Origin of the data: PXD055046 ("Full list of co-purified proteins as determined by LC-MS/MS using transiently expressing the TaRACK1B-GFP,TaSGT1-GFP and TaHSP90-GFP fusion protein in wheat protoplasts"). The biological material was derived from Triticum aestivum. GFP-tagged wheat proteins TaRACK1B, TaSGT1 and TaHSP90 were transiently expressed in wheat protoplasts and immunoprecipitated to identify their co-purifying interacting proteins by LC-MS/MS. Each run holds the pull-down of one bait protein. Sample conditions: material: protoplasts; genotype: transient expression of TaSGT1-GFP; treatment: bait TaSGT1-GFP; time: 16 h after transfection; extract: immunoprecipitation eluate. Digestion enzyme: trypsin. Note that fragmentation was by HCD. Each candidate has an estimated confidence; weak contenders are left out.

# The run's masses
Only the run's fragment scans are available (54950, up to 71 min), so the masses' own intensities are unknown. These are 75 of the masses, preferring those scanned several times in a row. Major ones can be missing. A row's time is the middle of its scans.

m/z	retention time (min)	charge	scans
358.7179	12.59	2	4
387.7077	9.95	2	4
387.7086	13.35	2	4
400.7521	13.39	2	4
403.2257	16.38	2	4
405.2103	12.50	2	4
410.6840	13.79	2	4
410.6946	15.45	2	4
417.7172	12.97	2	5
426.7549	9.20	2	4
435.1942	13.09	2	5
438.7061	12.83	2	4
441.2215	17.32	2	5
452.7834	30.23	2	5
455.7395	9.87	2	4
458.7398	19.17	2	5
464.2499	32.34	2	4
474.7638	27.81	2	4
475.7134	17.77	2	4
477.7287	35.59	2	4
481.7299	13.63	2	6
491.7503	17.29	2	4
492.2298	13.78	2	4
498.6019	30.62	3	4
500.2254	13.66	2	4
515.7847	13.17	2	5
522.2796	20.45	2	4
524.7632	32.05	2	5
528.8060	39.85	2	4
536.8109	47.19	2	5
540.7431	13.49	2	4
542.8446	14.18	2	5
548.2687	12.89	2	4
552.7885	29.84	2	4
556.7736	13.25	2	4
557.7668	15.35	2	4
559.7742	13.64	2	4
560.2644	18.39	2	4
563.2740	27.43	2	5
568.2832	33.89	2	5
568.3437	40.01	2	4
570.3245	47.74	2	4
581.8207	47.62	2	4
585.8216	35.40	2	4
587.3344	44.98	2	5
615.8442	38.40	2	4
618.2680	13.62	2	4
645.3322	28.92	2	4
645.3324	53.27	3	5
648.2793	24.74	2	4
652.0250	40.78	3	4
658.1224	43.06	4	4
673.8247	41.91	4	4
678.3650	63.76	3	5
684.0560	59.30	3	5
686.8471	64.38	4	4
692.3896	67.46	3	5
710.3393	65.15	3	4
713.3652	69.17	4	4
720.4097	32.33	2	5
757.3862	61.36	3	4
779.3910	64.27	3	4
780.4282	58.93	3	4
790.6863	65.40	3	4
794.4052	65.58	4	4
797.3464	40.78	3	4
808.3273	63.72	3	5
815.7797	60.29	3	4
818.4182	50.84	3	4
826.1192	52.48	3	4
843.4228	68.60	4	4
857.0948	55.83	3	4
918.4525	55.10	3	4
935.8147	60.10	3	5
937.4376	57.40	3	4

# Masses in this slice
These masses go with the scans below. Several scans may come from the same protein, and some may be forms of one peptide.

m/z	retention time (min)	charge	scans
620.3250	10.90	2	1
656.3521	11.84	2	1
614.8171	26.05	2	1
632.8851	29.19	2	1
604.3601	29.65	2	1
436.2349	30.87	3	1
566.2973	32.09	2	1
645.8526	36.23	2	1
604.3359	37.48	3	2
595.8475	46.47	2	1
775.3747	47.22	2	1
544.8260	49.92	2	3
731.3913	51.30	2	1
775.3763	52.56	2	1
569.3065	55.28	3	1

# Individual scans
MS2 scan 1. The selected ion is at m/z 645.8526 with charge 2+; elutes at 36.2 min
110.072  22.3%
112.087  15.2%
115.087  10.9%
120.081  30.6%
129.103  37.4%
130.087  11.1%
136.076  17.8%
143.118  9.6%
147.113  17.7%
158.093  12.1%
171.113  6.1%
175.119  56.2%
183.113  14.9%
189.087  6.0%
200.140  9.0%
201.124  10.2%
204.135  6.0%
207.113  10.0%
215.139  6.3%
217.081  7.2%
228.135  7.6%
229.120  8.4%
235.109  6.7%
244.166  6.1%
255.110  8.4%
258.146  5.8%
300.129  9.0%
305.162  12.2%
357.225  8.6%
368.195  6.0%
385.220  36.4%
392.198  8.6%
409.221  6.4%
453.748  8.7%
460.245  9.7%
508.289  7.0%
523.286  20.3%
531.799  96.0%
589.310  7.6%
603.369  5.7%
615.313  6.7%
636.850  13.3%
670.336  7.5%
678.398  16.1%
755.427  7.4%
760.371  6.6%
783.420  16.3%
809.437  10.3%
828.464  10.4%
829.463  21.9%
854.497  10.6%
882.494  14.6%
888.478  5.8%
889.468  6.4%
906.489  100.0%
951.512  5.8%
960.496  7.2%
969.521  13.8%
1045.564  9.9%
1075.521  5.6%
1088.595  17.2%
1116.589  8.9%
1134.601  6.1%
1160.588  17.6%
Interpretation: IDRPMGIVSFR - 99%
Protein: PCI domain-containing protein (LOC123087573, A0A3B6HYT3)
Fragment ions:
110.072  22.3% unknown
112.087  15.2% R-NH3 immonium
115.087  10.9% unknown
120.081  30.6% F immonium
129.103  37.4% unknown
130.087  11.1% unknown
136.076  17.8% unknown
143.118  9.6% GI-CO internal
147.113  17.7% unknown
158.093  12.1% y1-NH3
171.113  6.1% GI internal
175.119  56.2% y1
183.113  14.9% unknown
189.087  6.0% unknown
200.140  9.0% unknown
201.124  10.2% a2
204.135  6.0% unknown
207.113  10.0% SF-CO internal
215.139  6.3% unknown
217.081  7.2% unknown
228.135  7.6% unknown
229.120  8.4% b2
235.109  6.7% SF internal
244.166  6.1% unknown
255.110  8.4% unknown
258.146  5.8% unknown
300.129  9.0% unknown
305.162  12.2% y2-NH3
357.225  8.6% a3
368.195  6.0% b3-NH3
385.220  36.4% b3
392.198  8.6% y3-NH3
409.221  6.4% y3
453.748  8.7% y8²⁺
460.245  9.7% unknown
508.289  7.0% y4
523.286  20.3% y9-NH3²⁺
531.799  96.0% y9²⁺
589.310  7.6% y10²⁺
603.369  5.7% unknown
615.313  6.7% unknown
636.850  13.3% prec-H2O²⁺
670.336  7.5% b6
678.398  16.1% y6
755.427  7.4% a7
760.371  6.6% unknown
783.420  16.3% b7
809.437  10.3% y7
828.464  10.4% unknown
829.463  21.9% unknown
854.497  10.6% a8
882.494  14.6% b8
888.478  5.8% y8-H2O
889.468  6.4% y8-NH3
906.489  100.0% y8
951.512  5.8% b9-H2O
960.496  7.2% unknown
969.521  13.8% b9
1045.564  9.9% y9-NH3
1075.521  5.6% unknown
1088.595  17.2% a10
1116.589  8.9% b10
1134.601  6.1% unknown
1160.588  17.6% y10-NH3

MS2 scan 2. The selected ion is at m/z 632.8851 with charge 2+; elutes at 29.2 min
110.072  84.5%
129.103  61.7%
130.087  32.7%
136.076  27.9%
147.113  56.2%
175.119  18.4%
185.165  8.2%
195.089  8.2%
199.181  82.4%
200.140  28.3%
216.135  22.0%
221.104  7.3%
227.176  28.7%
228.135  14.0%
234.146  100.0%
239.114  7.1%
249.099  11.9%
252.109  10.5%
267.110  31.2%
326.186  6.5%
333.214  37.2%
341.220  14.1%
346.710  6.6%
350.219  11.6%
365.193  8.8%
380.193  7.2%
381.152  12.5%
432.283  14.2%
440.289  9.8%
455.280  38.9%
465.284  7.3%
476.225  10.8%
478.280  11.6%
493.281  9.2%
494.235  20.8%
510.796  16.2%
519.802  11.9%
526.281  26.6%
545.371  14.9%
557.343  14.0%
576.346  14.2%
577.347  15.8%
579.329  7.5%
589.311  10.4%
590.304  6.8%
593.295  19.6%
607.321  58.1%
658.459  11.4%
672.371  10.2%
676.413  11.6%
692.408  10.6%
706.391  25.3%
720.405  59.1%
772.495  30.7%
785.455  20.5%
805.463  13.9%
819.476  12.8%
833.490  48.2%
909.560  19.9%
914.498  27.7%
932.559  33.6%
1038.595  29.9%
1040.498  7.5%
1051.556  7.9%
Interpretation: IIEHNILVVSK - 99%
Protein: PCI domain-containing protein (LOC123087573, A0A3B6HYT3)
Fragment ions:
110.072  84.5% H immonium
129.103  61.7% y1-H2O
130.087  32.7% y1-NH3
136.076  27.9% unknown
147.113  56.2% y1
175.119  18.4% unknown
185.165  8.2% unknown
195.089  8.2% unknown
199.181  82.4% a2
200.140  28.3% NI-CO internal
216.135  22.0% y2-H2O
221.104  7.3% unknown
227.176  28.7% b2
228.135  14.0% NI internal
234.146  100.0% y2
239.114  7.1% EH-CO internal
249.099  11.9% EH-H2O internal
252.109  10.5% HN internal
267.110  31.2% EH internal
326.186  6.5% unknown
333.214  37.2% y3
341.220  14.1% NIL internal
346.710  6.6% unknown
350.219  11.6% unknown
365.193  8.8% HNI internal
380.193  7.2% IEH internal
381.152  12.5% EHN internal
432.283  14.2% y4
440.289  9.8% NILV internal
455.280  38.9% y8²⁺
465.284  7.3% a4
476.225  10.8% unknown
478.280  11.6% HNIL internal
493.281  9.2% b4
494.235  20.8% IEHN internal
510.796  16.2% y9-H2O²⁺
519.802  11.9% y9²⁺
526.281  26.6% unknown
545.371  14.9% y5
557.343  14.0% unknown
576.346  14.2% y10²⁺
577.347  15.8% unknown
579.329  7.5% a5
589.311  10.4% b5-H2O
590.304  6.8% unknown
593.295  19.6% unknown
607.321  58.1% b5
658.459  11.4% unknown
672.371  10.2% unknown
676.413  11.6% unknown
692.408  10.6% a6
706.391  25.3% unknown
720.405  59.1% b6
772.495  30.7% y7
785.455  20.5% unknown
805.463  13.9% unknown
819.476  12.8% unknown
833.490  48.2% b7
909.560  19.9% y8
914.498  27.7% unknown
932.559  33.6% b8
1038.595  29.9% y9
1040.498  7.5% unknown
1051.556  7.9% unknown
Another precursor seems to contribute: VLHELDTLPAR, 2+, precursor 632.35. Ions: y1 175.12, b3 350.22, y5 557.34, y6 672.37, y7 785.46, y8 914.50, y9 1051.56

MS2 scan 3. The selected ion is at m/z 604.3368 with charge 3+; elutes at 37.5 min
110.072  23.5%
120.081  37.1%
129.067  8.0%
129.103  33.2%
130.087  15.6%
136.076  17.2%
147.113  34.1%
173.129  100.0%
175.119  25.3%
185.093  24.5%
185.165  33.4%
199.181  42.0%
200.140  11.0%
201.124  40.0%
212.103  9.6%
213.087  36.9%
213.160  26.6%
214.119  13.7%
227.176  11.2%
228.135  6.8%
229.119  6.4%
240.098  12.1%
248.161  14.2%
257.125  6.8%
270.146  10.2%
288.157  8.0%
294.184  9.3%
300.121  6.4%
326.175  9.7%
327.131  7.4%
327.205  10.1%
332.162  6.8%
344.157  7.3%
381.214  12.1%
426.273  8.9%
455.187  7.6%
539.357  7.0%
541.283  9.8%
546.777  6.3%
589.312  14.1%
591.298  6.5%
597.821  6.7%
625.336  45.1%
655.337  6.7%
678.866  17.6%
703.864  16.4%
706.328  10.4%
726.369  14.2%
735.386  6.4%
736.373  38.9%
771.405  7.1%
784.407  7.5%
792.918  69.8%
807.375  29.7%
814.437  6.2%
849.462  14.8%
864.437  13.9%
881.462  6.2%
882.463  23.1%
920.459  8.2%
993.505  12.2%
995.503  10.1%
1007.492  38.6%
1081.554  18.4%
Interpretation: LILDTIRGDQQHFVR - 80%
Fragment ions:
110.072  23.5% H immonium
120.081  37.1% F immonium
129.067  8.0% unknown
129.103  33.2% unknown
130.087  15.6% unknown
136.076  17.2% unknown
147.113  34.1% unknown
173.129  100.0% unknown
175.119  25.3% y1
185.093  24.5% unknown
185.165  33.4% unknown
199.181  42.0% a2
200.140  11.0% unknown
201.124  40.0% unknown
212.103  9.6% unknown
213.087  36.9% unknown
213.160  26.6% unknown
214.119  13.7% unknown
227.176  11.2% b2
228.135  6.8% unknown
229.119  6.4% unknown
240.098  12.1% unknown
248.161  14.2% unknown
257.125  6.8% unknown
270.146  10.2% unknown
288.157  8.0% unknown
294.184  9.3% unknown
300.121  6.4% unknown
326.175  9.7% unknown
327.131  7.4% unknown
327.205  10.1% unknown
332.162  6.8% unknown
344.157  7.3% unknown
381.214  12.1% unknown
426.273  8.9% unknown
455.187  7.6% unknown
539.357  7.0% unknown
541.283  9.8% unknown
546.777  6.3% unknown
589.312  14.1% unknown
591.298  6.5% unknown
597.821  6.7% unknown
625.336  45.1% unknown
655.337  6.7% unknown
678.866  17.6% y11²⁺
703.864  16.4% unknown
706.328  10.4% unknown
726.369  14.2% unknown
735.386  6.4% unknown
736.373  38.9% y12²⁺
771.405  7.1% unknown
784.407  7.5% y13-NH3²⁺
792.918  69.8% y13²⁺
807.375  29.7% unknown
814.437  6.2% y6
849.462  14.8% y14²⁺
864.437  13.9% unknown
881.462  6.2% unknown
882.463  23.1% unknown
920.459  8.2% unknown
993.505  12.2% unknown
995.503  10.1% unknown
1007.492  38.6% unknown
1081.554  18.4% unknown
Another precursor seems to contribute: SLSLTDDDLTK, 2+, precursor 604.31. Ions: y1 147.11, b2 201.12, y2 248.16, b3 288.16, y5 591.30, y6 706.33, y7 807.38, y8 920.46, y9 1007.49

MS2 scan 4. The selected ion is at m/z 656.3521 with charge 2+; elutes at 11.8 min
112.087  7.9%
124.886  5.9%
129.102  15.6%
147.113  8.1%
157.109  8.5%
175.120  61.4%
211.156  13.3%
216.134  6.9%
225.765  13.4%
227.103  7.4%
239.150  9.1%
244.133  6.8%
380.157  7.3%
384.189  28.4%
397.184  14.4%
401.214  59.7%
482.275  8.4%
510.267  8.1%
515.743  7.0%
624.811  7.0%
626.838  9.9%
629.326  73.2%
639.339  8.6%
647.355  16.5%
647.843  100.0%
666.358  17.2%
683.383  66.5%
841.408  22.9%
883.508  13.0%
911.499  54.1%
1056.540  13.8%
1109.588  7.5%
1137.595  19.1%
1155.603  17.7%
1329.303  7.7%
Interpretation: RVSKPDVEPER - 99%
Protein: DEK-C domain-containing protein (LOC123063153, A0A3B6ER09)
Fragment ions:
112.087  7.9% R-NH3 immonium
124.886  5.9% unknown
129.102  15.6% unknown
147.113  8.1% unknown
157.109  8.5% y1-H2O
175.120  61.4% y1
211.156  13.3% unknown
216.134  6.9% SK internal
225.765  13.4% unknown
227.103  7.4% EP internal
239.150  9.1% b2-NH3
244.133  6.8% unknown
380.157  7.3% unknown
384.189  28.4% y3-NH3
397.184  14.4% unknown
401.214  59.7% y3
482.275  8.4% unknown
510.267  8.1% unknown
515.743  7.0% unknown
624.811  7.0% unknown
626.838  9.9% unknown
629.326  73.2% y5
639.339  8.6% unknown
647.355  16.5% prec-H2O²⁺
647.843  100.0% prec-NH3²⁺
666.358  17.2% b6-NH3
683.383  66.5% b6
841.408  22.9% y7
883.508  13.0% a8
911.499  54.1% b8
1056.540  13.8% y9
1109.588  7.5% unknown
1137.595  19.1% b10
1155.603  17.7% y10
1329.303  7.7% unknown

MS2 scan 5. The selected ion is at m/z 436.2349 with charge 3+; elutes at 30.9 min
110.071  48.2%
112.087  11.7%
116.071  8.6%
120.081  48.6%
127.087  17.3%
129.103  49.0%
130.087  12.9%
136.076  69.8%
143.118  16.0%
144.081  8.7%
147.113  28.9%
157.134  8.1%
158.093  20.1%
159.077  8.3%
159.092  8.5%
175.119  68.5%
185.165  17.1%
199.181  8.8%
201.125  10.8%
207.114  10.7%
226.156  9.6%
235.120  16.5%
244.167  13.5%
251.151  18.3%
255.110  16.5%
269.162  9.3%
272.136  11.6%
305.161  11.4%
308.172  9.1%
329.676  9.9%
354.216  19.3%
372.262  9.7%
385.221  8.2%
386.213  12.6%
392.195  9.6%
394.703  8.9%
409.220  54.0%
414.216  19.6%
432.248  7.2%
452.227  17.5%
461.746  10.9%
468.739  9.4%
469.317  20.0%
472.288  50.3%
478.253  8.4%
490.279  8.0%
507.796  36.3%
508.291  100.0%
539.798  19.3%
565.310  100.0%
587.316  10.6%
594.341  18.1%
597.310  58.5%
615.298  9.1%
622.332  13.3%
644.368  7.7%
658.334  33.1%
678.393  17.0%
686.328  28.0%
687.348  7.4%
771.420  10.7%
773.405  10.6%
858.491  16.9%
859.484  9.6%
Against scan 1, the neutral mass is about 15.99 Da heavier. The peaks in common include that scan's b3, y1, y3, y4 and y6. Moved by the same mass, divided by the ion's charge: that scan's b6 to 686.33, y8²⁺ to 461.75, y9²⁺ to 539.80, y10²⁺ to 597.31.
Interpretation: IDRPM(+15.99)GIVSFR - 99%
Protein: PCI domain-containing protein (LOC123087573, A0A3B6HYT3)
Fragment ions:
110.071  48.2% unknown
112.087  11.7% R-NH3 immonium
116.071  8.6% unknown
120.081  48.6% F immonium
127.087  17.3% unknown
129.103  49.0% unknown
130.087  12.9% unknown
136.076  69.8% unknown
143.118  16.0% unknown
144.081  8.7% unknown
147.113  28.9% unknown
157.134  8.1% unknown
158.093  20.1% y1-NH3
159.077  8.3% unknown
159.092  8.5% unknown
175.119  68.5% y1
185.165  17.1% unknown
199.181  8.8% unknown
201.125  10.8% a2
207.114  10.7% unknown
226.156  9.6% unknown
235.120  16.5% unknown
244.167  13.5% unknown
251.151  18.3% unknown
255.110  16.5% unknown
269.162  9.3% unknown
272.136  11.6% unknown
305.161  11.4% y2-NH3
308.172  9.1% unknown
329.676  9.9% unknown
354.216  19.3% unknown
372.262  9.7% unknown
385.221  8.2% b3
386.213  12.6% unknown
392.195  9.6% y3-NH3
394.703  8.9% unknown
409.220  54.0% y3
414.216  19.6% unknown
432.248  7.2% unknown
452.227  17.5% unknown
461.746  10.9% y8²⁺
468.739  9.4% unknown
469.317  20.0% unknown
472.288  50.3% unknown
478.253  8.4% unknown
490.279  8.0% y4-H2O
507.796  36.3% y9-CH4SO²⁺
508.291  100.0% y4
539.798  19.3% y9²⁺
565.310  100.0% y10-CH4SO²⁺
587.316  10.6% unknown
594.341  18.1% unknown
597.310  58.5% y10²⁺
615.298  9.1% unknown
622.332  13.3% b6-CH4SO
644.368  7.7% unknown
658.334  33.1% a6
678.393  17.0% y6
686.328  28.0% b6
687.348  7.4% unknown
771.420  10.7% unknown
773.405  10.6% unknown
858.491  16.9% y8-CH4SO
859.484  9.6% unknown

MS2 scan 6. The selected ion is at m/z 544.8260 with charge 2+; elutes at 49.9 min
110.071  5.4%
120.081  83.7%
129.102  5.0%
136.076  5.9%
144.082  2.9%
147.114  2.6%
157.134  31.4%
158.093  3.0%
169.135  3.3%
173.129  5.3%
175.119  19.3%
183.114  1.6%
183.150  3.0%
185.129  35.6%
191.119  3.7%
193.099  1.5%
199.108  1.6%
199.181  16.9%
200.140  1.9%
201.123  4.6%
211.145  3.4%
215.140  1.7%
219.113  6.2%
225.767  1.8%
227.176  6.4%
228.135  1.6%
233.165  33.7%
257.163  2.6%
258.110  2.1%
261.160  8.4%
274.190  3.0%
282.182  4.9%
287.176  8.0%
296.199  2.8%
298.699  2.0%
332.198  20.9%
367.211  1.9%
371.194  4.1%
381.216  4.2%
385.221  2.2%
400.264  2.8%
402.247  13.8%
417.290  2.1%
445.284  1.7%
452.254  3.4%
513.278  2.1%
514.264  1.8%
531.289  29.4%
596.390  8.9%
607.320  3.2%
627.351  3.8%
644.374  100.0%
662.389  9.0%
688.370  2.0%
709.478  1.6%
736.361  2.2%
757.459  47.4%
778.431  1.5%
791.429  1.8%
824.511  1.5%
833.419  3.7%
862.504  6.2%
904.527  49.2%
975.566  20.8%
Interpretation: LAFILEQVR - 65%; else IAFILEQVR - 35%
Leucine and isoleucine cannot be told apart here.
Protein: PCI domain-containing protein (LOC123087573, A0A3B6HYT3)
Fragment ions (best match):
110.071  5.4% unknown
120.081  83.7% F immonium
129.102  5.0% unknown
136.076  5.9% unknown
144.082  2.9% unknown
147.114  2.6% unknown
157.134  31.4% a2
158.093  3.0% y1-NH3
169.135  3.3% unknown
173.129  5.3% unknown
175.119  19.3% y1
183.114  1.6% unknown
183.150  3.0% unknown
185.129  35.6% b2
191.119  3.7% AF-CO internal
193.099  1.5% unknown
199.108  1.6% unknown
199.181  16.9% IL-CO internal
200.140  1.9% QV-CO internal
201.123  4.6% unknown
211.145  3.4% unknown
215.140  1.7% unknown
219.113  6.2% AF internal
225.767  1.8% unknown
227.176  6.4% IL internal
228.135  1.6% QV internal
233.165  33.7% FI-CO internal
257.163  2.6% y2-NH3
258.110  2.1% EQ internal
261.160  8.4% FI internal
274.190  3.0% y2
282.182  4.9% unknown
287.176  8.0% unknown
296.199  2.8% unknown
298.699  2.0% unknown
332.198  20.9% b3
367.211  1.9% unknown
371.194  4.1% LEQ internal
381.216  4.2% unknown
385.221  2.2% y3-NH3
400.264  2.8% unknown
402.247  13.8% y3
417.290  2.1% a4
445.284  1.7% b4
452.254  3.4% unknown
513.278  2.1% y4-H2O
514.264  1.8% y4-NH3
531.289  29.4% y4
596.390  8.9% unknown
607.320  3.2% unknown
627.351  3.8% y5-NH3
644.374  100.0% y5
662.389  9.0% unknown
688.370  2.0% unknown
709.478  1.6% unknown
736.361  2.2% unknown
757.459  47.4% y6
778.431  1.5% unknown
791.429  1.8% unknown
824.511  1.5% unknown
833.419  3.7% unknown
862.504  6.2% unknown
904.527  49.2% y7
975.566  20.8% y8
Another precursor seems to contribute: KDPLAYLPEGFVER, 3+, precursor 545.29. Ions: y5 607.32, b6 688.37, y6 736.36, y7 833.42

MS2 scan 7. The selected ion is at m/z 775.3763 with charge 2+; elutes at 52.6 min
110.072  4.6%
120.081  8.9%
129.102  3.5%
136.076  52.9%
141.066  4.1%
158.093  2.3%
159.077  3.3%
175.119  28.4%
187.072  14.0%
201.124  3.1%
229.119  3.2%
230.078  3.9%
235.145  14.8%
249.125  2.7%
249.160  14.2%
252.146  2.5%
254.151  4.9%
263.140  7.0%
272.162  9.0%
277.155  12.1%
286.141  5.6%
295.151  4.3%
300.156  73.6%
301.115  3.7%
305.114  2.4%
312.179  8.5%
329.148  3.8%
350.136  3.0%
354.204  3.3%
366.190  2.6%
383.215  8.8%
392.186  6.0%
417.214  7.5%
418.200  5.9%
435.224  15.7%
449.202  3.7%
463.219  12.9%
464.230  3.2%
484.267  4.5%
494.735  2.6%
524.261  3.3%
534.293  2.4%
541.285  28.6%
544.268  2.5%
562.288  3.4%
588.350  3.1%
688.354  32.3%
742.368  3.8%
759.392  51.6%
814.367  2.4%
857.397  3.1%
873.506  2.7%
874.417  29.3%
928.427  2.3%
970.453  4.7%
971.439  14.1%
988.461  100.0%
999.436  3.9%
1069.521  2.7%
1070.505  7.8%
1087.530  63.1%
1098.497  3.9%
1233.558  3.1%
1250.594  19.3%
Interpretation: ADLYVNDAFGTAHR - 99%
Fragment ions:
110.072  4.6% H immonium
120.081  8.9% F immonium
129.102  3.5% unknown
136.076  52.9% Y immonium
141.066  4.1% unknown
158.093  2.3% y1-NH3
159.077  3.3% a2
175.119  28.4% y1
187.072  14.0% b2
201.124  3.1% DL-CO internal
229.119  3.2% DL internal
230.078  3.9% ND internal
235.145  14.8% YV-CO internal
249.125  2.7% unknown
249.160  14.2% LY-CO internal
252.146  2.5% unknown
254.151  4.9% unknown
263.140  7.0% YV internal
272.162  9.0% a3
277.155  12.1% LY internal
286.141  5.6% unknown
295.151  4.3% y2-NH3
300.156  73.6% b3
301.115  3.7% NDA internal
305.114  2.4% unknown
312.179  8.5% y2
329.148  3.8% VND internal
350.136  3.0% unknown
354.204  3.3% unknown
366.190  2.6% y3-NH3
383.215  8.8% y3
392.186  6.0% DLY internal
417.214  7.5% unknown
418.200  5.9% unknown
435.224  15.7% a4
449.202  3.7% unknown
463.219  12.9% b4
464.230  3.2% unknown
484.267  4.5% y4
494.735  2.6% y9²⁺
524.261  3.3% y5-NH3
534.293  2.4% a5
541.285  28.6% y5
544.268  2.5% y10²⁺
562.288  3.4% b5
588.350  3.1% unknown
688.354  32.3% y6
742.368  3.8% y7-NH3
759.392  51.6% y7
814.367  2.4% unknown
857.397  3.1% y8-NH3
873.506  2.7% unknown
874.417  29.3% y8
928.427  2.3% unknown
970.453  4.7% y9-H2O
971.439  14.1% y9-NH3
988.461  100.0% y9
999.436  3.9% unknown
1069.521  2.7% y10-H2O
1070.505  7.8% y10-NH3
1087.530  63.1% y10
1098.497  3.9% unknown
1233.558  3.1% y11-NH3
1250.594  19.3% y11

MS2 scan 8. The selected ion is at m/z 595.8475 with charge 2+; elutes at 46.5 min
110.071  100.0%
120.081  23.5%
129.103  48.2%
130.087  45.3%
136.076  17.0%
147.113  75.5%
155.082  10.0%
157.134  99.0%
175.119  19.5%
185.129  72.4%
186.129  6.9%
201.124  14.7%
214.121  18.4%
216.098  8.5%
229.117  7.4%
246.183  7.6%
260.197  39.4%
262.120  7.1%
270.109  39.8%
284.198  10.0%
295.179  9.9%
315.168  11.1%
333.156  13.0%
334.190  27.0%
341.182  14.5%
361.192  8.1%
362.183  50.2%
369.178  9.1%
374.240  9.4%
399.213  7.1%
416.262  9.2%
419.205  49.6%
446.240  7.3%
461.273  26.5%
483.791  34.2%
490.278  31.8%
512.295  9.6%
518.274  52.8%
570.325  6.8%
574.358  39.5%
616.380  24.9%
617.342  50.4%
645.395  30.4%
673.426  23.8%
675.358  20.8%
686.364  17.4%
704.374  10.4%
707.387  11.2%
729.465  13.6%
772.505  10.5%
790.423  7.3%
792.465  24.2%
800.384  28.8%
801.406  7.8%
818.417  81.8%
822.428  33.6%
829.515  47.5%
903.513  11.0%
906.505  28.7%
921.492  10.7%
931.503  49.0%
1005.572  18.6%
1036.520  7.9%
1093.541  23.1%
Interpretation: (-17.03)-QLHGVVSNILK - 99%
Protein: DEK-C domain-containing protein (LOC123063153, A0A3B6ER09)
Fragment ions:
110.071  100.0% H immonium
120.081  23.5% unknown
129.103  48.2% y1-H2O
130.087  45.3% y1-NH3
136.076  17.0% unknown
147.113  75.5% y1
155.082  10.0% unknown
157.134  99.0% unknown
175.119  19.5% unknown
185.129  72.4% unknown
186.129  6.9% unknown
201.124  14.7% unknown
214.121  18.4% unknown
216.098  8.5% unknown
229.117  7.4% unknown
246.183  7.6% unknown
260.197  39.4% y2
262.120  7.1% unknown
270.109  39.8% unknown
284.198  10.0% unknown
295.179  9.9% unknown
315.168  11.1% SNI internal
333.156  13.0% unknown
334.190  27.0% a3
341.182  14.5% unknown
361.192  8.1% unknown
362.183  50.2% b3
369.178  9.1% unknown
374.240  9.4% unknown
399.213  7.1% unknown
416.262  9.2% unknown
419.205  49.6% b4
446.240  7.3% unknown
461.273  26.5% unknown
483.791  34.2% y9²⁺
490.278  31.8% a5
512.295  9.6% unknown
518.274  52.8% b5
570.325  6.8% unknown
574.358  39.5% y5
616.380  24.9% unknown
617.342  50.4% b6
645.395  30.4% unknown
673.426  23.8% y6
675.358  20.8% unknown
686.364  17.4% b7-H2O
704.374  10.4% b7
707.387  11.2% unknown
729.465  13.6% unknown
772.505  10.5% unknown
790.423  7.3% a8
792.465  24.2% unknown
800.384  28.8% unknown
801.406  7.8% unknown
818.417  81.8% b8
822.428  33.6% unknown
829.515  47.5% y8
903.513  11.0% a9
906.505  28.7% unknown
921.492  10.7% unknown
931.503  49.0% b9
1005.572  18.6% unknown
1036.520  7.9% unknown
1093.541  23.1% unknown

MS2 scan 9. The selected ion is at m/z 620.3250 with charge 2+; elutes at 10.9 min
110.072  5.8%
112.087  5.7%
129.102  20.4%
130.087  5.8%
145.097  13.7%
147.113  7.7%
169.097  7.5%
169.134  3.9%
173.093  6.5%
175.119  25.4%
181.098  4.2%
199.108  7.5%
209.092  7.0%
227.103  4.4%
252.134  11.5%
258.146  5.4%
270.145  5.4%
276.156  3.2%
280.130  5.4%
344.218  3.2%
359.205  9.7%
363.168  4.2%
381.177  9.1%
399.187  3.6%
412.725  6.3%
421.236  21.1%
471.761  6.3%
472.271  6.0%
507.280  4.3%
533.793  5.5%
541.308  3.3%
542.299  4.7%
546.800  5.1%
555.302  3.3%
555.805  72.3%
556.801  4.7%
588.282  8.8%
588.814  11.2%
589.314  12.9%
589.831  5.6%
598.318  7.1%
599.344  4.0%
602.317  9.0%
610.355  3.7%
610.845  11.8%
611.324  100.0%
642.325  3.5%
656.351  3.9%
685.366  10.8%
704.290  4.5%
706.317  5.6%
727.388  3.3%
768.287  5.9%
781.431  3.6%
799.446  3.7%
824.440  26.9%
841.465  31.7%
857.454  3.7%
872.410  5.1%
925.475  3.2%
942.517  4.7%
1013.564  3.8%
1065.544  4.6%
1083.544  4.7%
Interpretation: EPATPATGRPSR - 99%
Protein: a variant or close relative of DEK-C domain-containing protein (LOC123063153, A0A3B6ER09)
Fragment ions:
110.072  5.8% unknown
112.087  5.7% R-NH3 immonium
129.102  20.4% unknown
130.087  5.8% unknown
145.097  13.7% AT-CO internal
147.113  7.7% unknown
169.097  7.5% PA internal
169.134  3.9% unknown
173.093  6.5% AT internal
175.119  25.4% y1
181.098  4.2% unknown
199.108  7.5% a2
209.092  7.0% b2-H2O
227.103  4.4% b2
252.134  11.5% unknown
258.146  5.4% unknown
270.145  5.4% a3
276.156  3.2% unknown
280.130  5.4% b3-H2O
344.218  3.2% unknown
359.205  9.7% y3
363.168  4.2% unknown
381.177  9.1% b4-H2O
399.187  3.6% b4
412.725  6.3% y8-NH3²⁺
421.236  21.1% y8²⁺
471.761  6.3% y9²⁺
472.271  6.0% unknown
507.280  4.3% y10²⁺
533.793  5.5% unknown
541.308  3.3% unknown
542.299  4.7% unknown
546.800  5.1% y11-H2O²⁺
555.302  3.3% y5-NH3
555.805  72.3% y11²⁺
556.801  4.7% unknown
588.282  8.8% unknown
588.814  11.2% unknown
589.314  12.9% unknown
589.831  5.6% unknown
598.318  7.1% unknown
599.344  4.0% unknown
602.317  9.0% unknown
610.355  3.7% unknown
610.845  11.8% unknown
611.324  100.0% prec-H2O²⁺
642.325  3.5% unknown
656.351  3.9% y6-NH3
685.366  10.8% unknown
704.290  4.5% unknown
706.317  5.6% unknown
727.388  3.3% y7-NH3
768.287  5.9% unknown
781.431  3.6% unknown
799.446  3.7% unknown
824.440  26.9% y8-NH3
841.465  31.7% y8
857.454  3.7% unknown
872.410  5.1% unknown
925.475  3.2% y9-NH3
942.517  4.7% y9
1013.564  3.8% y10
1065.544  4.6% b11
1083.544  4.7% unknown

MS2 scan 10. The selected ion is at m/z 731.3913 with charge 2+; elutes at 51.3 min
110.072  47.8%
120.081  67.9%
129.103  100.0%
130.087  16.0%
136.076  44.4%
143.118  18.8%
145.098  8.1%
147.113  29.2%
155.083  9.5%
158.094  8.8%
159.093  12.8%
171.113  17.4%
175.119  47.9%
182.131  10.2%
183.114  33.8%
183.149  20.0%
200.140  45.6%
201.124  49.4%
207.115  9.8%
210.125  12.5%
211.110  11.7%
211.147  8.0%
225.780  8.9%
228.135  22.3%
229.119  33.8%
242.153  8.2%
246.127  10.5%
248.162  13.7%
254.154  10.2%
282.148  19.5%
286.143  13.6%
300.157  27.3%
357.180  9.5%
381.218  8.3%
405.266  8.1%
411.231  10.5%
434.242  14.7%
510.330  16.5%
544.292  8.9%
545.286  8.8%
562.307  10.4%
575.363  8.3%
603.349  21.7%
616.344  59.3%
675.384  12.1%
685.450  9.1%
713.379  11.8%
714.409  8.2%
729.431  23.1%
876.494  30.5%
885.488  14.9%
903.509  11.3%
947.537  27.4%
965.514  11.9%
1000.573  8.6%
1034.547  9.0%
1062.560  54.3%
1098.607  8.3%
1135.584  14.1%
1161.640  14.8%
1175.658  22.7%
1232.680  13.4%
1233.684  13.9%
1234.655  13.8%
Interpretation: QVVTMEVIQWTK - 99%
Protein: PCI domain-containing protein (LOC123087573, A0A3B6HYT3)
Fragment ions:
110.072  47.8% unknown
120.081  67.9% unknown
129.103  100.0% y1-H2O
130.087  16.0% y1-NH3
136.076  44.4% unknown
143.118  18.8% unknown
145.098  8.1% unknown
147.113  29.2% y1
155.083  9.5% unknown
158.094  8.8% unknown
159.093  12.8% W immonium
171.113  17.4% unknown
175.119  47.9% unknown
182.131  10.2% unknown
183.114  33.8% unknown
183.149  20.0% unknown
200.140  45.6% a2
201.124  49.4% unknown
207.115  9.8% unknown
210.125  12.5% b2-H2O
211.110  11.7% b2-NH3
211.147  8.0% unknown
225.780  8.9% unknown
228.135  22.3% b2
229.119  33.8% unknown
242.153  8.2% unknown
246.127  10.5% unknown
248.162  13.7% y2
254.154  10.2% unknown
282.148  19.5% unknown
286.143  13.6% unknown
300.157  27.3% unknown
357.180  9.5% unknown
381.218  8.3% unknown
405.266  8.1% unknown
411.231  10.5% b4-NH3
434.242  14.7% y3
510.330  16.5% unknown
544.292  8.9% y4-H2O
545.286  8.8% unknown
562.307  10.4% y4
575.363  8.3% unknown
603.349  21.7% unknown
616.344  59.3% unknown
675.384  12.1% y5
685.450  9.1% unknown
713.379  11.8% unknown
714.409  8.2% unknown
729.431  23.1% unknown
876.494  30.5% unknown
885.488  14.9% y7-H2O
903.509  11.3% y7
947.537  27.4% unknown
965.514  11.9% unknown
1000.573  8.6% unknown
1034.547  9.0% y8
1062.560  54.3% unknown
1098.607  8.3% unknown
1135.584  14.1% y9
1161.640  14.8% unknown
1175.658  22.7% unknown
1232.680  13.4% unknown
1233.684  13.9% unknown
1234.655  13.8% y10

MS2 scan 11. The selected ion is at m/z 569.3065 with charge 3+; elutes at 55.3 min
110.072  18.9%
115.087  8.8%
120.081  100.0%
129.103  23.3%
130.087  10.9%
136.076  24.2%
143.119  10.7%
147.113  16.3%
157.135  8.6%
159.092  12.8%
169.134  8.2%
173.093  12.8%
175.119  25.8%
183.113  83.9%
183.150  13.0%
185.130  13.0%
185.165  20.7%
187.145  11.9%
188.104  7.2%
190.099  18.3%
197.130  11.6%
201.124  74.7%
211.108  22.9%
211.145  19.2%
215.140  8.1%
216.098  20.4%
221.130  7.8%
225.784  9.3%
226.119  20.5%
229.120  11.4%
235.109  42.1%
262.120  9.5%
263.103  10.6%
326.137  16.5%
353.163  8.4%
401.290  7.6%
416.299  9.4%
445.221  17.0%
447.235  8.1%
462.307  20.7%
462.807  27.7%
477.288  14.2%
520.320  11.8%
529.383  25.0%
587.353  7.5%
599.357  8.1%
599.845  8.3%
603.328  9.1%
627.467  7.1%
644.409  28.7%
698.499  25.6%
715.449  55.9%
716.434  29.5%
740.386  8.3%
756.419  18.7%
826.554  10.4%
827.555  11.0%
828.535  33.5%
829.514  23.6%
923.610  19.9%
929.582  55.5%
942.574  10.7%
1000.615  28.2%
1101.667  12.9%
Interpretation: EVDFNTATLADILRK - 99%
Protein: DEK-C domain-containing protein (LOC123063153, A0A3B6ER09)
Fragment ions:
110.072  18.9% unknown
115.087  8.8% unknown
120.081  100.0% F immonium
129.103  23.3% y1-H2O
130.087  10.9% y1-NH3
136.076  24.2% unknown
143.119  10.7% unknown
147.113  16.3% y1
157.135  8.6% unknown
159.092  12.8% unknown
169.134  8.2% unknown
173.093  12.8% unknown
175.119  25.8% unknown
183.113  83.9% unknown
183.150  13.0% unknown
185.130  13.0% unknown
185.165  20.7% unknown
187.145  11.9% unknown
188.104  7.2% unknown
190.099  18.3% unknown
197.130  11.6% unknown
201.124  74.7% a2
211.108  22.9% b2-H2O
211.145  19.2% unknown
215.140  8.1% unknown
216.098  20.4% unknown
221.130  7.8% unknown
225.784  9.3% unknown
226.119  20.5% unknown
229.120  11.4% b2
235.109  42.1% unknown
262.120  9.5% unknown
263.103  10.6% unknown
326.137  16.5% b3-H2O
353.163  8.4% unknown
401.290  7.6% unknown
416.299  9.4% y3
445.221  17.0% unknown
447.235  8.1% unknown
462.307  20.7% unknown
462.807  27.7% unknown
477.288  14.2% unknown
520.320  11.8% unknown
529.383  25.0% y4
587.353  7.5% unknown
599.357  8.1% y11-H2O²⁺
599.845  8.3% y11-NH3²⁺
603.328  9.1% unknown
627.467  7.1% unknown
644.409  28.7% y5
698.499  25.6% unknown
715.449  55.9% y6
716.434  29.5% unknown
740.386  8.3% unknown
756.419  18.7% unknown
826.554  10.4% unknown
827.555  11.0% unknown
828.535  33.5% y7
829.514  23.6% unknown
923.610  19.9% unknown
929.582  55.5% y8
942.574  10.7% unknown
1000.615  28.2% y9
1101.667  12.9% y10

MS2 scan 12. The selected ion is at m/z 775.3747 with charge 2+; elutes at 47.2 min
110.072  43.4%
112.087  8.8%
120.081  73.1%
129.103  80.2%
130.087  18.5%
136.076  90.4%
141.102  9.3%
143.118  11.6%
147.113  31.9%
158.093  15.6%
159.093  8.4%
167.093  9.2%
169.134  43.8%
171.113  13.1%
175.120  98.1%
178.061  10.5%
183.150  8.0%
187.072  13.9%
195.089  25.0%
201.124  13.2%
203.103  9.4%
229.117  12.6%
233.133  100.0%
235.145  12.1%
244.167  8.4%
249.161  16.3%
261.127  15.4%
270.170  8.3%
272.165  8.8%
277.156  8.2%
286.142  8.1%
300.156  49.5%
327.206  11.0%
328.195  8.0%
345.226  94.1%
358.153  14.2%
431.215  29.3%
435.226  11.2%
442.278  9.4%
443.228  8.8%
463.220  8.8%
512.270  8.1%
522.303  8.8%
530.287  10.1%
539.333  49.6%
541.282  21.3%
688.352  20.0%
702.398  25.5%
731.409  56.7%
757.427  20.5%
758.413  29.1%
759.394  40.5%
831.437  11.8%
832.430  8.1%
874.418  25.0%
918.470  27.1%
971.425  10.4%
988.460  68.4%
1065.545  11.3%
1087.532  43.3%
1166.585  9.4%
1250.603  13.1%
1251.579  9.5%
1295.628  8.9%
Same precursor as scan 7, but 5 min earlier. Shared peaks include scan 7's y1, y5, y6, y7, y8, y9, y10 and y11.
Interpretation: ADLYVNDAFGTAHR - 99%
Fragment ions:
110.072  43.4% H immonium
112.087  8.8% R-NH3 immonium
120.081  73.1% F immonium
129.103  80.2% unknown
130.087  18.5% unknown
136.076  90.4% Y immonium
141.102  9.3% unknown
143.118  11.6% unknown
147.113  31.9% unknown
158.093  15.6% y1-NH3
159.093  8.4% unknown
167.093  9.2% unknown
169.134  43.8% unknown
171.113  13.1% unknown
175.120  98.1% y1
178.061  10.5% unknown
183.150  8.0% unknown
187.072  13.9% b2
195.089  25.0% unknown
201.124  13.2% unknown
203.103  9.4% unknown
229.117  12.6% unknown
233.133  100.0% unknown
235.145  12.1% unknown
244.167  8.4% unknown
249.161  16.3% unknown
261.127  15.4% unknown
270.170  8.3% unknown
272.165  8.8% a3
277.156  8.2% unknown
286.142  8.1% unknown
300.156  49.5% b3
327.206  11.0% unknown
328.195  8.0% unknown
345.226  94.1% unknown
358.153  14.2% unknown
431.215  29.3% unknown
435.226  11.2% a4
442.278  9.4% unknown
443.228  8.8% unknown
463.220  8.8% b4
512.270  8.1% unknown
522.303  8.8% unknown
530.287  10.1% unknown
539.333  49.6% unknown
541.282  21.3% y5
688.352  20.0% y6
702.398  25.5% unknown
731.409  56.7% unknown
757.427  20.5% unknown
758.413  29.1% unknown
759.394  40.5% y7
831.437  11.8% unknown
832.430  8.1% unknown
874.418  25.0% y8
918.470  27.1% unknown
971.425  10.4% y9-NH3
988.460  68.4% y9
1065.545  11.3% unknown
1087.532  43.3% y10
1166.585  9.4% unknown
1250.603  13.1% y11
1251.579  9.5% unknown
1295.628  8.9% unknown

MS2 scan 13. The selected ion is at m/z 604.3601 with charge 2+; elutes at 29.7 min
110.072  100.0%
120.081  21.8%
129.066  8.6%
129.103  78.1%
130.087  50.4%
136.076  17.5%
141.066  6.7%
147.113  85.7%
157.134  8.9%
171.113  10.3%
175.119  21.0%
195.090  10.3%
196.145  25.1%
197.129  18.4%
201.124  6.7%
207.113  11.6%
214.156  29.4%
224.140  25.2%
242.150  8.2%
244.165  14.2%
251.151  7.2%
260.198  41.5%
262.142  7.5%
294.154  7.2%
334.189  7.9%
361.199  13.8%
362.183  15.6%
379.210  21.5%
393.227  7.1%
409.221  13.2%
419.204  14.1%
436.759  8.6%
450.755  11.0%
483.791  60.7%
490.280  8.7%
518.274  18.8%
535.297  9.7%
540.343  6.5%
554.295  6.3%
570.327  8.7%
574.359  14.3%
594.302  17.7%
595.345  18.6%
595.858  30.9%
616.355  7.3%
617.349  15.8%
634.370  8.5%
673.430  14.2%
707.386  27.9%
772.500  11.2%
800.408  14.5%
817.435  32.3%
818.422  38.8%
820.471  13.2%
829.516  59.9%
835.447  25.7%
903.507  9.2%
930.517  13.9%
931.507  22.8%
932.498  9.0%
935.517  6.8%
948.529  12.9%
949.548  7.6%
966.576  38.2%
Relative to scan 8, this peptide measures about 17.03 Da heavier. The peaks in common include that scan's y1, y2, y5, y6, y8 and y9²⁺. Moved by the same mass: that scan's b3 to 379.21, b5 to 535.30, b6 to 634.37, b8 to 835.45, b9 to 948.53.
Interpretation: QLHGVVSNILK - 99%
Protein: DEK-C domain-containing protein (LOC123063153, A0A3B6ER09)
Fragment ions:
110.072  100.0% H immonium
120.081  21.8% unknown
129.066  8.6% unknown
129.103  78.1% y1-H2O
130.087  50.4% y1-NH3
136.076  17.5% unknown
141.066  6.7% unknown
147.113  85.7% y1
157.134  8.9% unknown
171.113  10.3% unknown
175.119  21.0% unknown
195.090  10.3% HG internal
196.145  25.1% unknown
197.129  18.4% unknown
201.124  6.7% unknown
207.113  11.6% unknown
214.156  29.4% a2
224.140  25.2% b2-H2O
242.150  8.2% b2
244.165  14.2% unknown
251.151  7.2% LH internal
260.198  41.5% y2
262.142  7.5% unknown
294.154  7.2% unknown
334.189  7.9% unknown
361.199  13.8% unknown
362.183  15.6% b3-NH3
379.210  21.5% b3
393.227  7.1% HGVV internal
409.221  13.2% b8-H2O²⁺
419.204  14.1% b4-NH3
436.759  8.6% unknown
450.755  11.0% unknown
483.791  60.7% y9²⁺
490.280  8.7% unknown
518.274  18.8% b5-NH3
535.297  9.7% b5
540.343  6.5% unknown
554.295  6.3% unknown
570.327  8.7% unknown
574.359  14.3% y5
594.302  17.7% unknown
595.345  18.6% unknown
595.858  30.9% unknown
616.355  7.3% b6-H2O
617.349  15.8% b6-NH3
634.370  8.5% b6
673.430  14.2% y6
707.386  27.9% unknown
772.500  11.2% y7
800.408  14.5% unknown
817.435  32.3% b8-H2O
818.422  38.8% b8-NH3
820.471  13.2% unknown
829.516  59.9% y8
835.447  25.7% b8
903.507  9.2% unknown
930.517  13.9% b9-H2O
931.507  22.8% b9-NH3
932.498  9.0% unknown
935.517  6.8% unknown
948.529  12.9% b9
949.548  7.6% y9-NH3
966.576  38.2% y9

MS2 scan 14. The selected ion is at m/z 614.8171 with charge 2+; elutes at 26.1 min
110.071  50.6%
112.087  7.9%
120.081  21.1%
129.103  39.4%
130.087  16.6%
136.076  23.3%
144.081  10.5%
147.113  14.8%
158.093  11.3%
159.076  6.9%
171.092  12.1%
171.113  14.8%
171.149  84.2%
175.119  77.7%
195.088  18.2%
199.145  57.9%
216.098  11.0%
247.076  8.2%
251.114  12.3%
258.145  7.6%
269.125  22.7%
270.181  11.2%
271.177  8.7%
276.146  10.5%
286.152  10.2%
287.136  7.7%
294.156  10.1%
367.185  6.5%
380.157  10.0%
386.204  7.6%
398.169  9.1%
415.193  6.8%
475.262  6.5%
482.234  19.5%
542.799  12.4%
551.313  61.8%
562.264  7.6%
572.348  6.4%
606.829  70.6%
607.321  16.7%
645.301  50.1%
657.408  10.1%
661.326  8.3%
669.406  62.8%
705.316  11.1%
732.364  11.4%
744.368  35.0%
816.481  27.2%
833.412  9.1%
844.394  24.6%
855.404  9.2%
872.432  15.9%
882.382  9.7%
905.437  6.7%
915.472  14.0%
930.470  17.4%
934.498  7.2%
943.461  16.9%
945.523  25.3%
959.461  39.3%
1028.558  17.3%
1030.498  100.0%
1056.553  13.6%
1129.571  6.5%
Interpretation: VVASQVYGYSR - 99%
Protein: Armadillo repeat-containing protein 6 (LOC123128428, A0A3B6NUR2)
Fragment ions:
110.071  50.6% unknown
112.087  7.9% R-NH3 immonium
120.081  21.1% unknown
129.103  39.4% unknown
130.087  16.6% unknown
136.076  23.3% Y immonium
144.081  10.5% unknown
147.113  14.8% unknown
158.093  11.3% y1-NH3
159.076  6.9% unknown
171.092  12.1% unknown
171.113  14.8% unknown
171.149  84.2% a2
175.119  77.7% y1
195.088  18.2% unknown
199.145  57.9% b2
216.098  11.0% unknown
247.076  8.2% unknown
251.114  12.3% unknown
258.145  7.6% VAS internal
269.125  22.7% ASQ-H2O internal
270.181  11.2% b3
271.177  8.7% unknown
276.146  10.5% unknown
286.152  10.2% unknown
287.136  7.7% ASQ internal
294.156  10.1% unknown
367.185  6.5% unknown
380.157  10.0% unknown
386.204  7.6% VASQ internal
398.169  9.1% unknown
415.193  6.8% unknown
475.262  6.5% unknown
482.234  19.5% y4
542.799  12.4% unknown
551.313  61.8% unknown
562.264  7.6% unknown
572.348  6.4% unknown
606.829  70.6% unknown
607.321  16.7% unknown
645.301  50.1% y5
657.408  10.1% unknown
661.326  8.3% unknown
669.406  62.8% unknown
705.316  11.1% unknown
732.364  11.4% unknown
744.368  35.0% y6
816.481  27.2% unknown
833.412  9.1% unknown
844.394  24.6% unknown
855.404  9.2% y7-NH3
872.432  15.9% y7
882.382  9.7% unknown
905.437  6.7% unknown
915.472  14.0% unknown
930.470  17.4% unknown
934.498  7.2% unknown
943.461  16.9% unknown
945.523  25.3% unknown
959.461  39.3% y8
1028.558  17.3% unknown
1030.498  100.0% y9
1056.553  13.6% unknown
1129.571  6.5% y10

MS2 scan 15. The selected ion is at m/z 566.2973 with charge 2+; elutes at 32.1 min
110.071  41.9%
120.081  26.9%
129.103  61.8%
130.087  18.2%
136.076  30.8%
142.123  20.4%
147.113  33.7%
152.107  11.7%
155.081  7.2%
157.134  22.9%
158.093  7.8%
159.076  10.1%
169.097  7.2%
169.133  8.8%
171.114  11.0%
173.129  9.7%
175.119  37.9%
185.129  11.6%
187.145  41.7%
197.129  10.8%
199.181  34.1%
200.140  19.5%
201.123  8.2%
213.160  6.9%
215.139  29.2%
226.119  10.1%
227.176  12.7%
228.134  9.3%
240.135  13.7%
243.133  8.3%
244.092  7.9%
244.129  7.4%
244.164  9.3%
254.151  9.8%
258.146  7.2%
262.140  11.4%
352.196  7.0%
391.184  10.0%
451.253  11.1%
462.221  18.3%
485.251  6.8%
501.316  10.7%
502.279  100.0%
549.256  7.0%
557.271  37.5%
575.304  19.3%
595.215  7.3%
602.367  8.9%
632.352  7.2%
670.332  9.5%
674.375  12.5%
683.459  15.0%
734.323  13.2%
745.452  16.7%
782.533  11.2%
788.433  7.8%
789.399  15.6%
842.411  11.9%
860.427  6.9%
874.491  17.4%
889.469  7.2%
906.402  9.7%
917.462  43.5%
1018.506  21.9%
Interpretation: LTGADVLAEDK - 99%
Protein: Hflx-type G domain-containing protein (CFC21_052373, A0A9R1K6R9)
Fragment ions:
110.071  41.9% unknown
120.081  26.9% unknown
129.103  61.8% y1-H2O
130.087  18.2% y1-NH3
136.076  30.8% unknown
142.123  20.4% unknown
147.113  33.7% y1
152.107  11.7% unknown
155.081  7.2% unknown
157.134  22.9% unknown
158.093  7.8% unknown
159.076  10.1% unknown
169.097  7.2% unknown
169.133  8.8% unknown
171.114  11.0% unknown
173.129  9.7% unknown
175.119  37.9% unknown
185.129  11.6% unknown
187.145  41.7% a2
197.129  10.8% b2-H2O
199.181  34.1% unknown
200.140  19.5% unknown
201.123  8.2% unknown
213.160  6.9% unknown
215.139  29.2% b2
226.119  10.1% unknown
227.176  12.7% unknown
228.134  9.3% unknown
240.135  13.7% unknown
243.133  8.3% unknown
244.092  7.9% GAD internal
244.129  7.4% y2-H2O
244.164  9.3% a3
254.151  9.8% b3-H2O
258.146  7.2% unknown
262.140  11.4% y2
352.196  7.0% unknown
391.184  10.0% y3
451.253  11.1% unknown
462.221  18.3% y4
485.251  6.8% unknown
501.316  10.7% unknown
502.279  100.0% unknown
549.256  7.0% unknown
557.271  37.5% unknown
575.304  19.3% y5
595.215  7.3% unknown
602.367  8.9% unknown
632.352  7.2% unknown
670.332  9.5% unknown
674.375  12.5% y6
683.459  15.0% unknown
734.323  13.2% unknown
745.452  16.7% unknown
782.533  11.2% unknown
788.433  7.8% unknown
789.399  15.6% y7
842.411  11.9% unknown
860.427  6.9% unknown
874.491  17.4% unknown
889.469  7.2% unknown
906.402  9.7% unknown
917.462  43.5% y9
1018.506  21.9% y10

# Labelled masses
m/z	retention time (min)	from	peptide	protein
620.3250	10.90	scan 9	EPATPATGRPSR	a variant or close relative of DEK-C domain-containing protein (A0A3B6ER09)
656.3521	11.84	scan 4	RVSKPDVEPER	DEK-C domain-containing protein (A0A3B6ER09)
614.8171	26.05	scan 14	VVASQVYGYSR	Armadillo repeat-containing protein 6 (A0A3B6NUR2)
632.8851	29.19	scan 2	IIEHNILVVSK	PCI domain-containing protein (A0A3B6HYT3)
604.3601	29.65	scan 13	QLHGVVSNILK	DEK-C domain-containing protein (A0A3B6ER09)
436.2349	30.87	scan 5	IDRPM(+15.99)GIVSFR	PCI domain-containing protein (A0A3B6HYT3)
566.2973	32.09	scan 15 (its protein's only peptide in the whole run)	LTGADVLAEDK	Hflx-type G domain-containing protein (A0A9R1K6R9) (rests on one peptide)
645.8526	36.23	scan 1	IDRPMGIVSFR	PCI domain-containing protein (A0A3B6HYT3)
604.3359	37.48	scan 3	LILDTIRGDQQHFVR (uncertain)	-
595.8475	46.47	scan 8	(-17.03)-QLHGVVSNILK	DEK-C domain-containing protein (A0A3B6ER09)
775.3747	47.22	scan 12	ADLYVNDAFGTAHR	-
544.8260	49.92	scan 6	LAFILEQVR (I or L uncertain)	PCI domain-containing protein (A0A3B6HYT3)
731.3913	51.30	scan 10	QVVTMEVIQWTK	PCI domain-containing protein (A0A3B6HYT3)
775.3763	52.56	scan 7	ADLYVNDAFGTAHR	-
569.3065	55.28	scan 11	EVDFNTATLADILRK	DEK-C domain-containing protein (A0A3B6ER09)

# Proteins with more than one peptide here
- Scans 1, 2, 5, 6 and 10: 4 peptides of PCI domain-containing protein (LOC123087573, A0A3B6HYT3). These scans cover residues 151-159, 299-310, 342-352 and 390-400 of its 443 residues.
- Scans 4, 8, 9, 11 and 13: 4 peptides of DEK-C domain-containing protein (LOC123063153, A0A3B6ER09) or of its close relatives.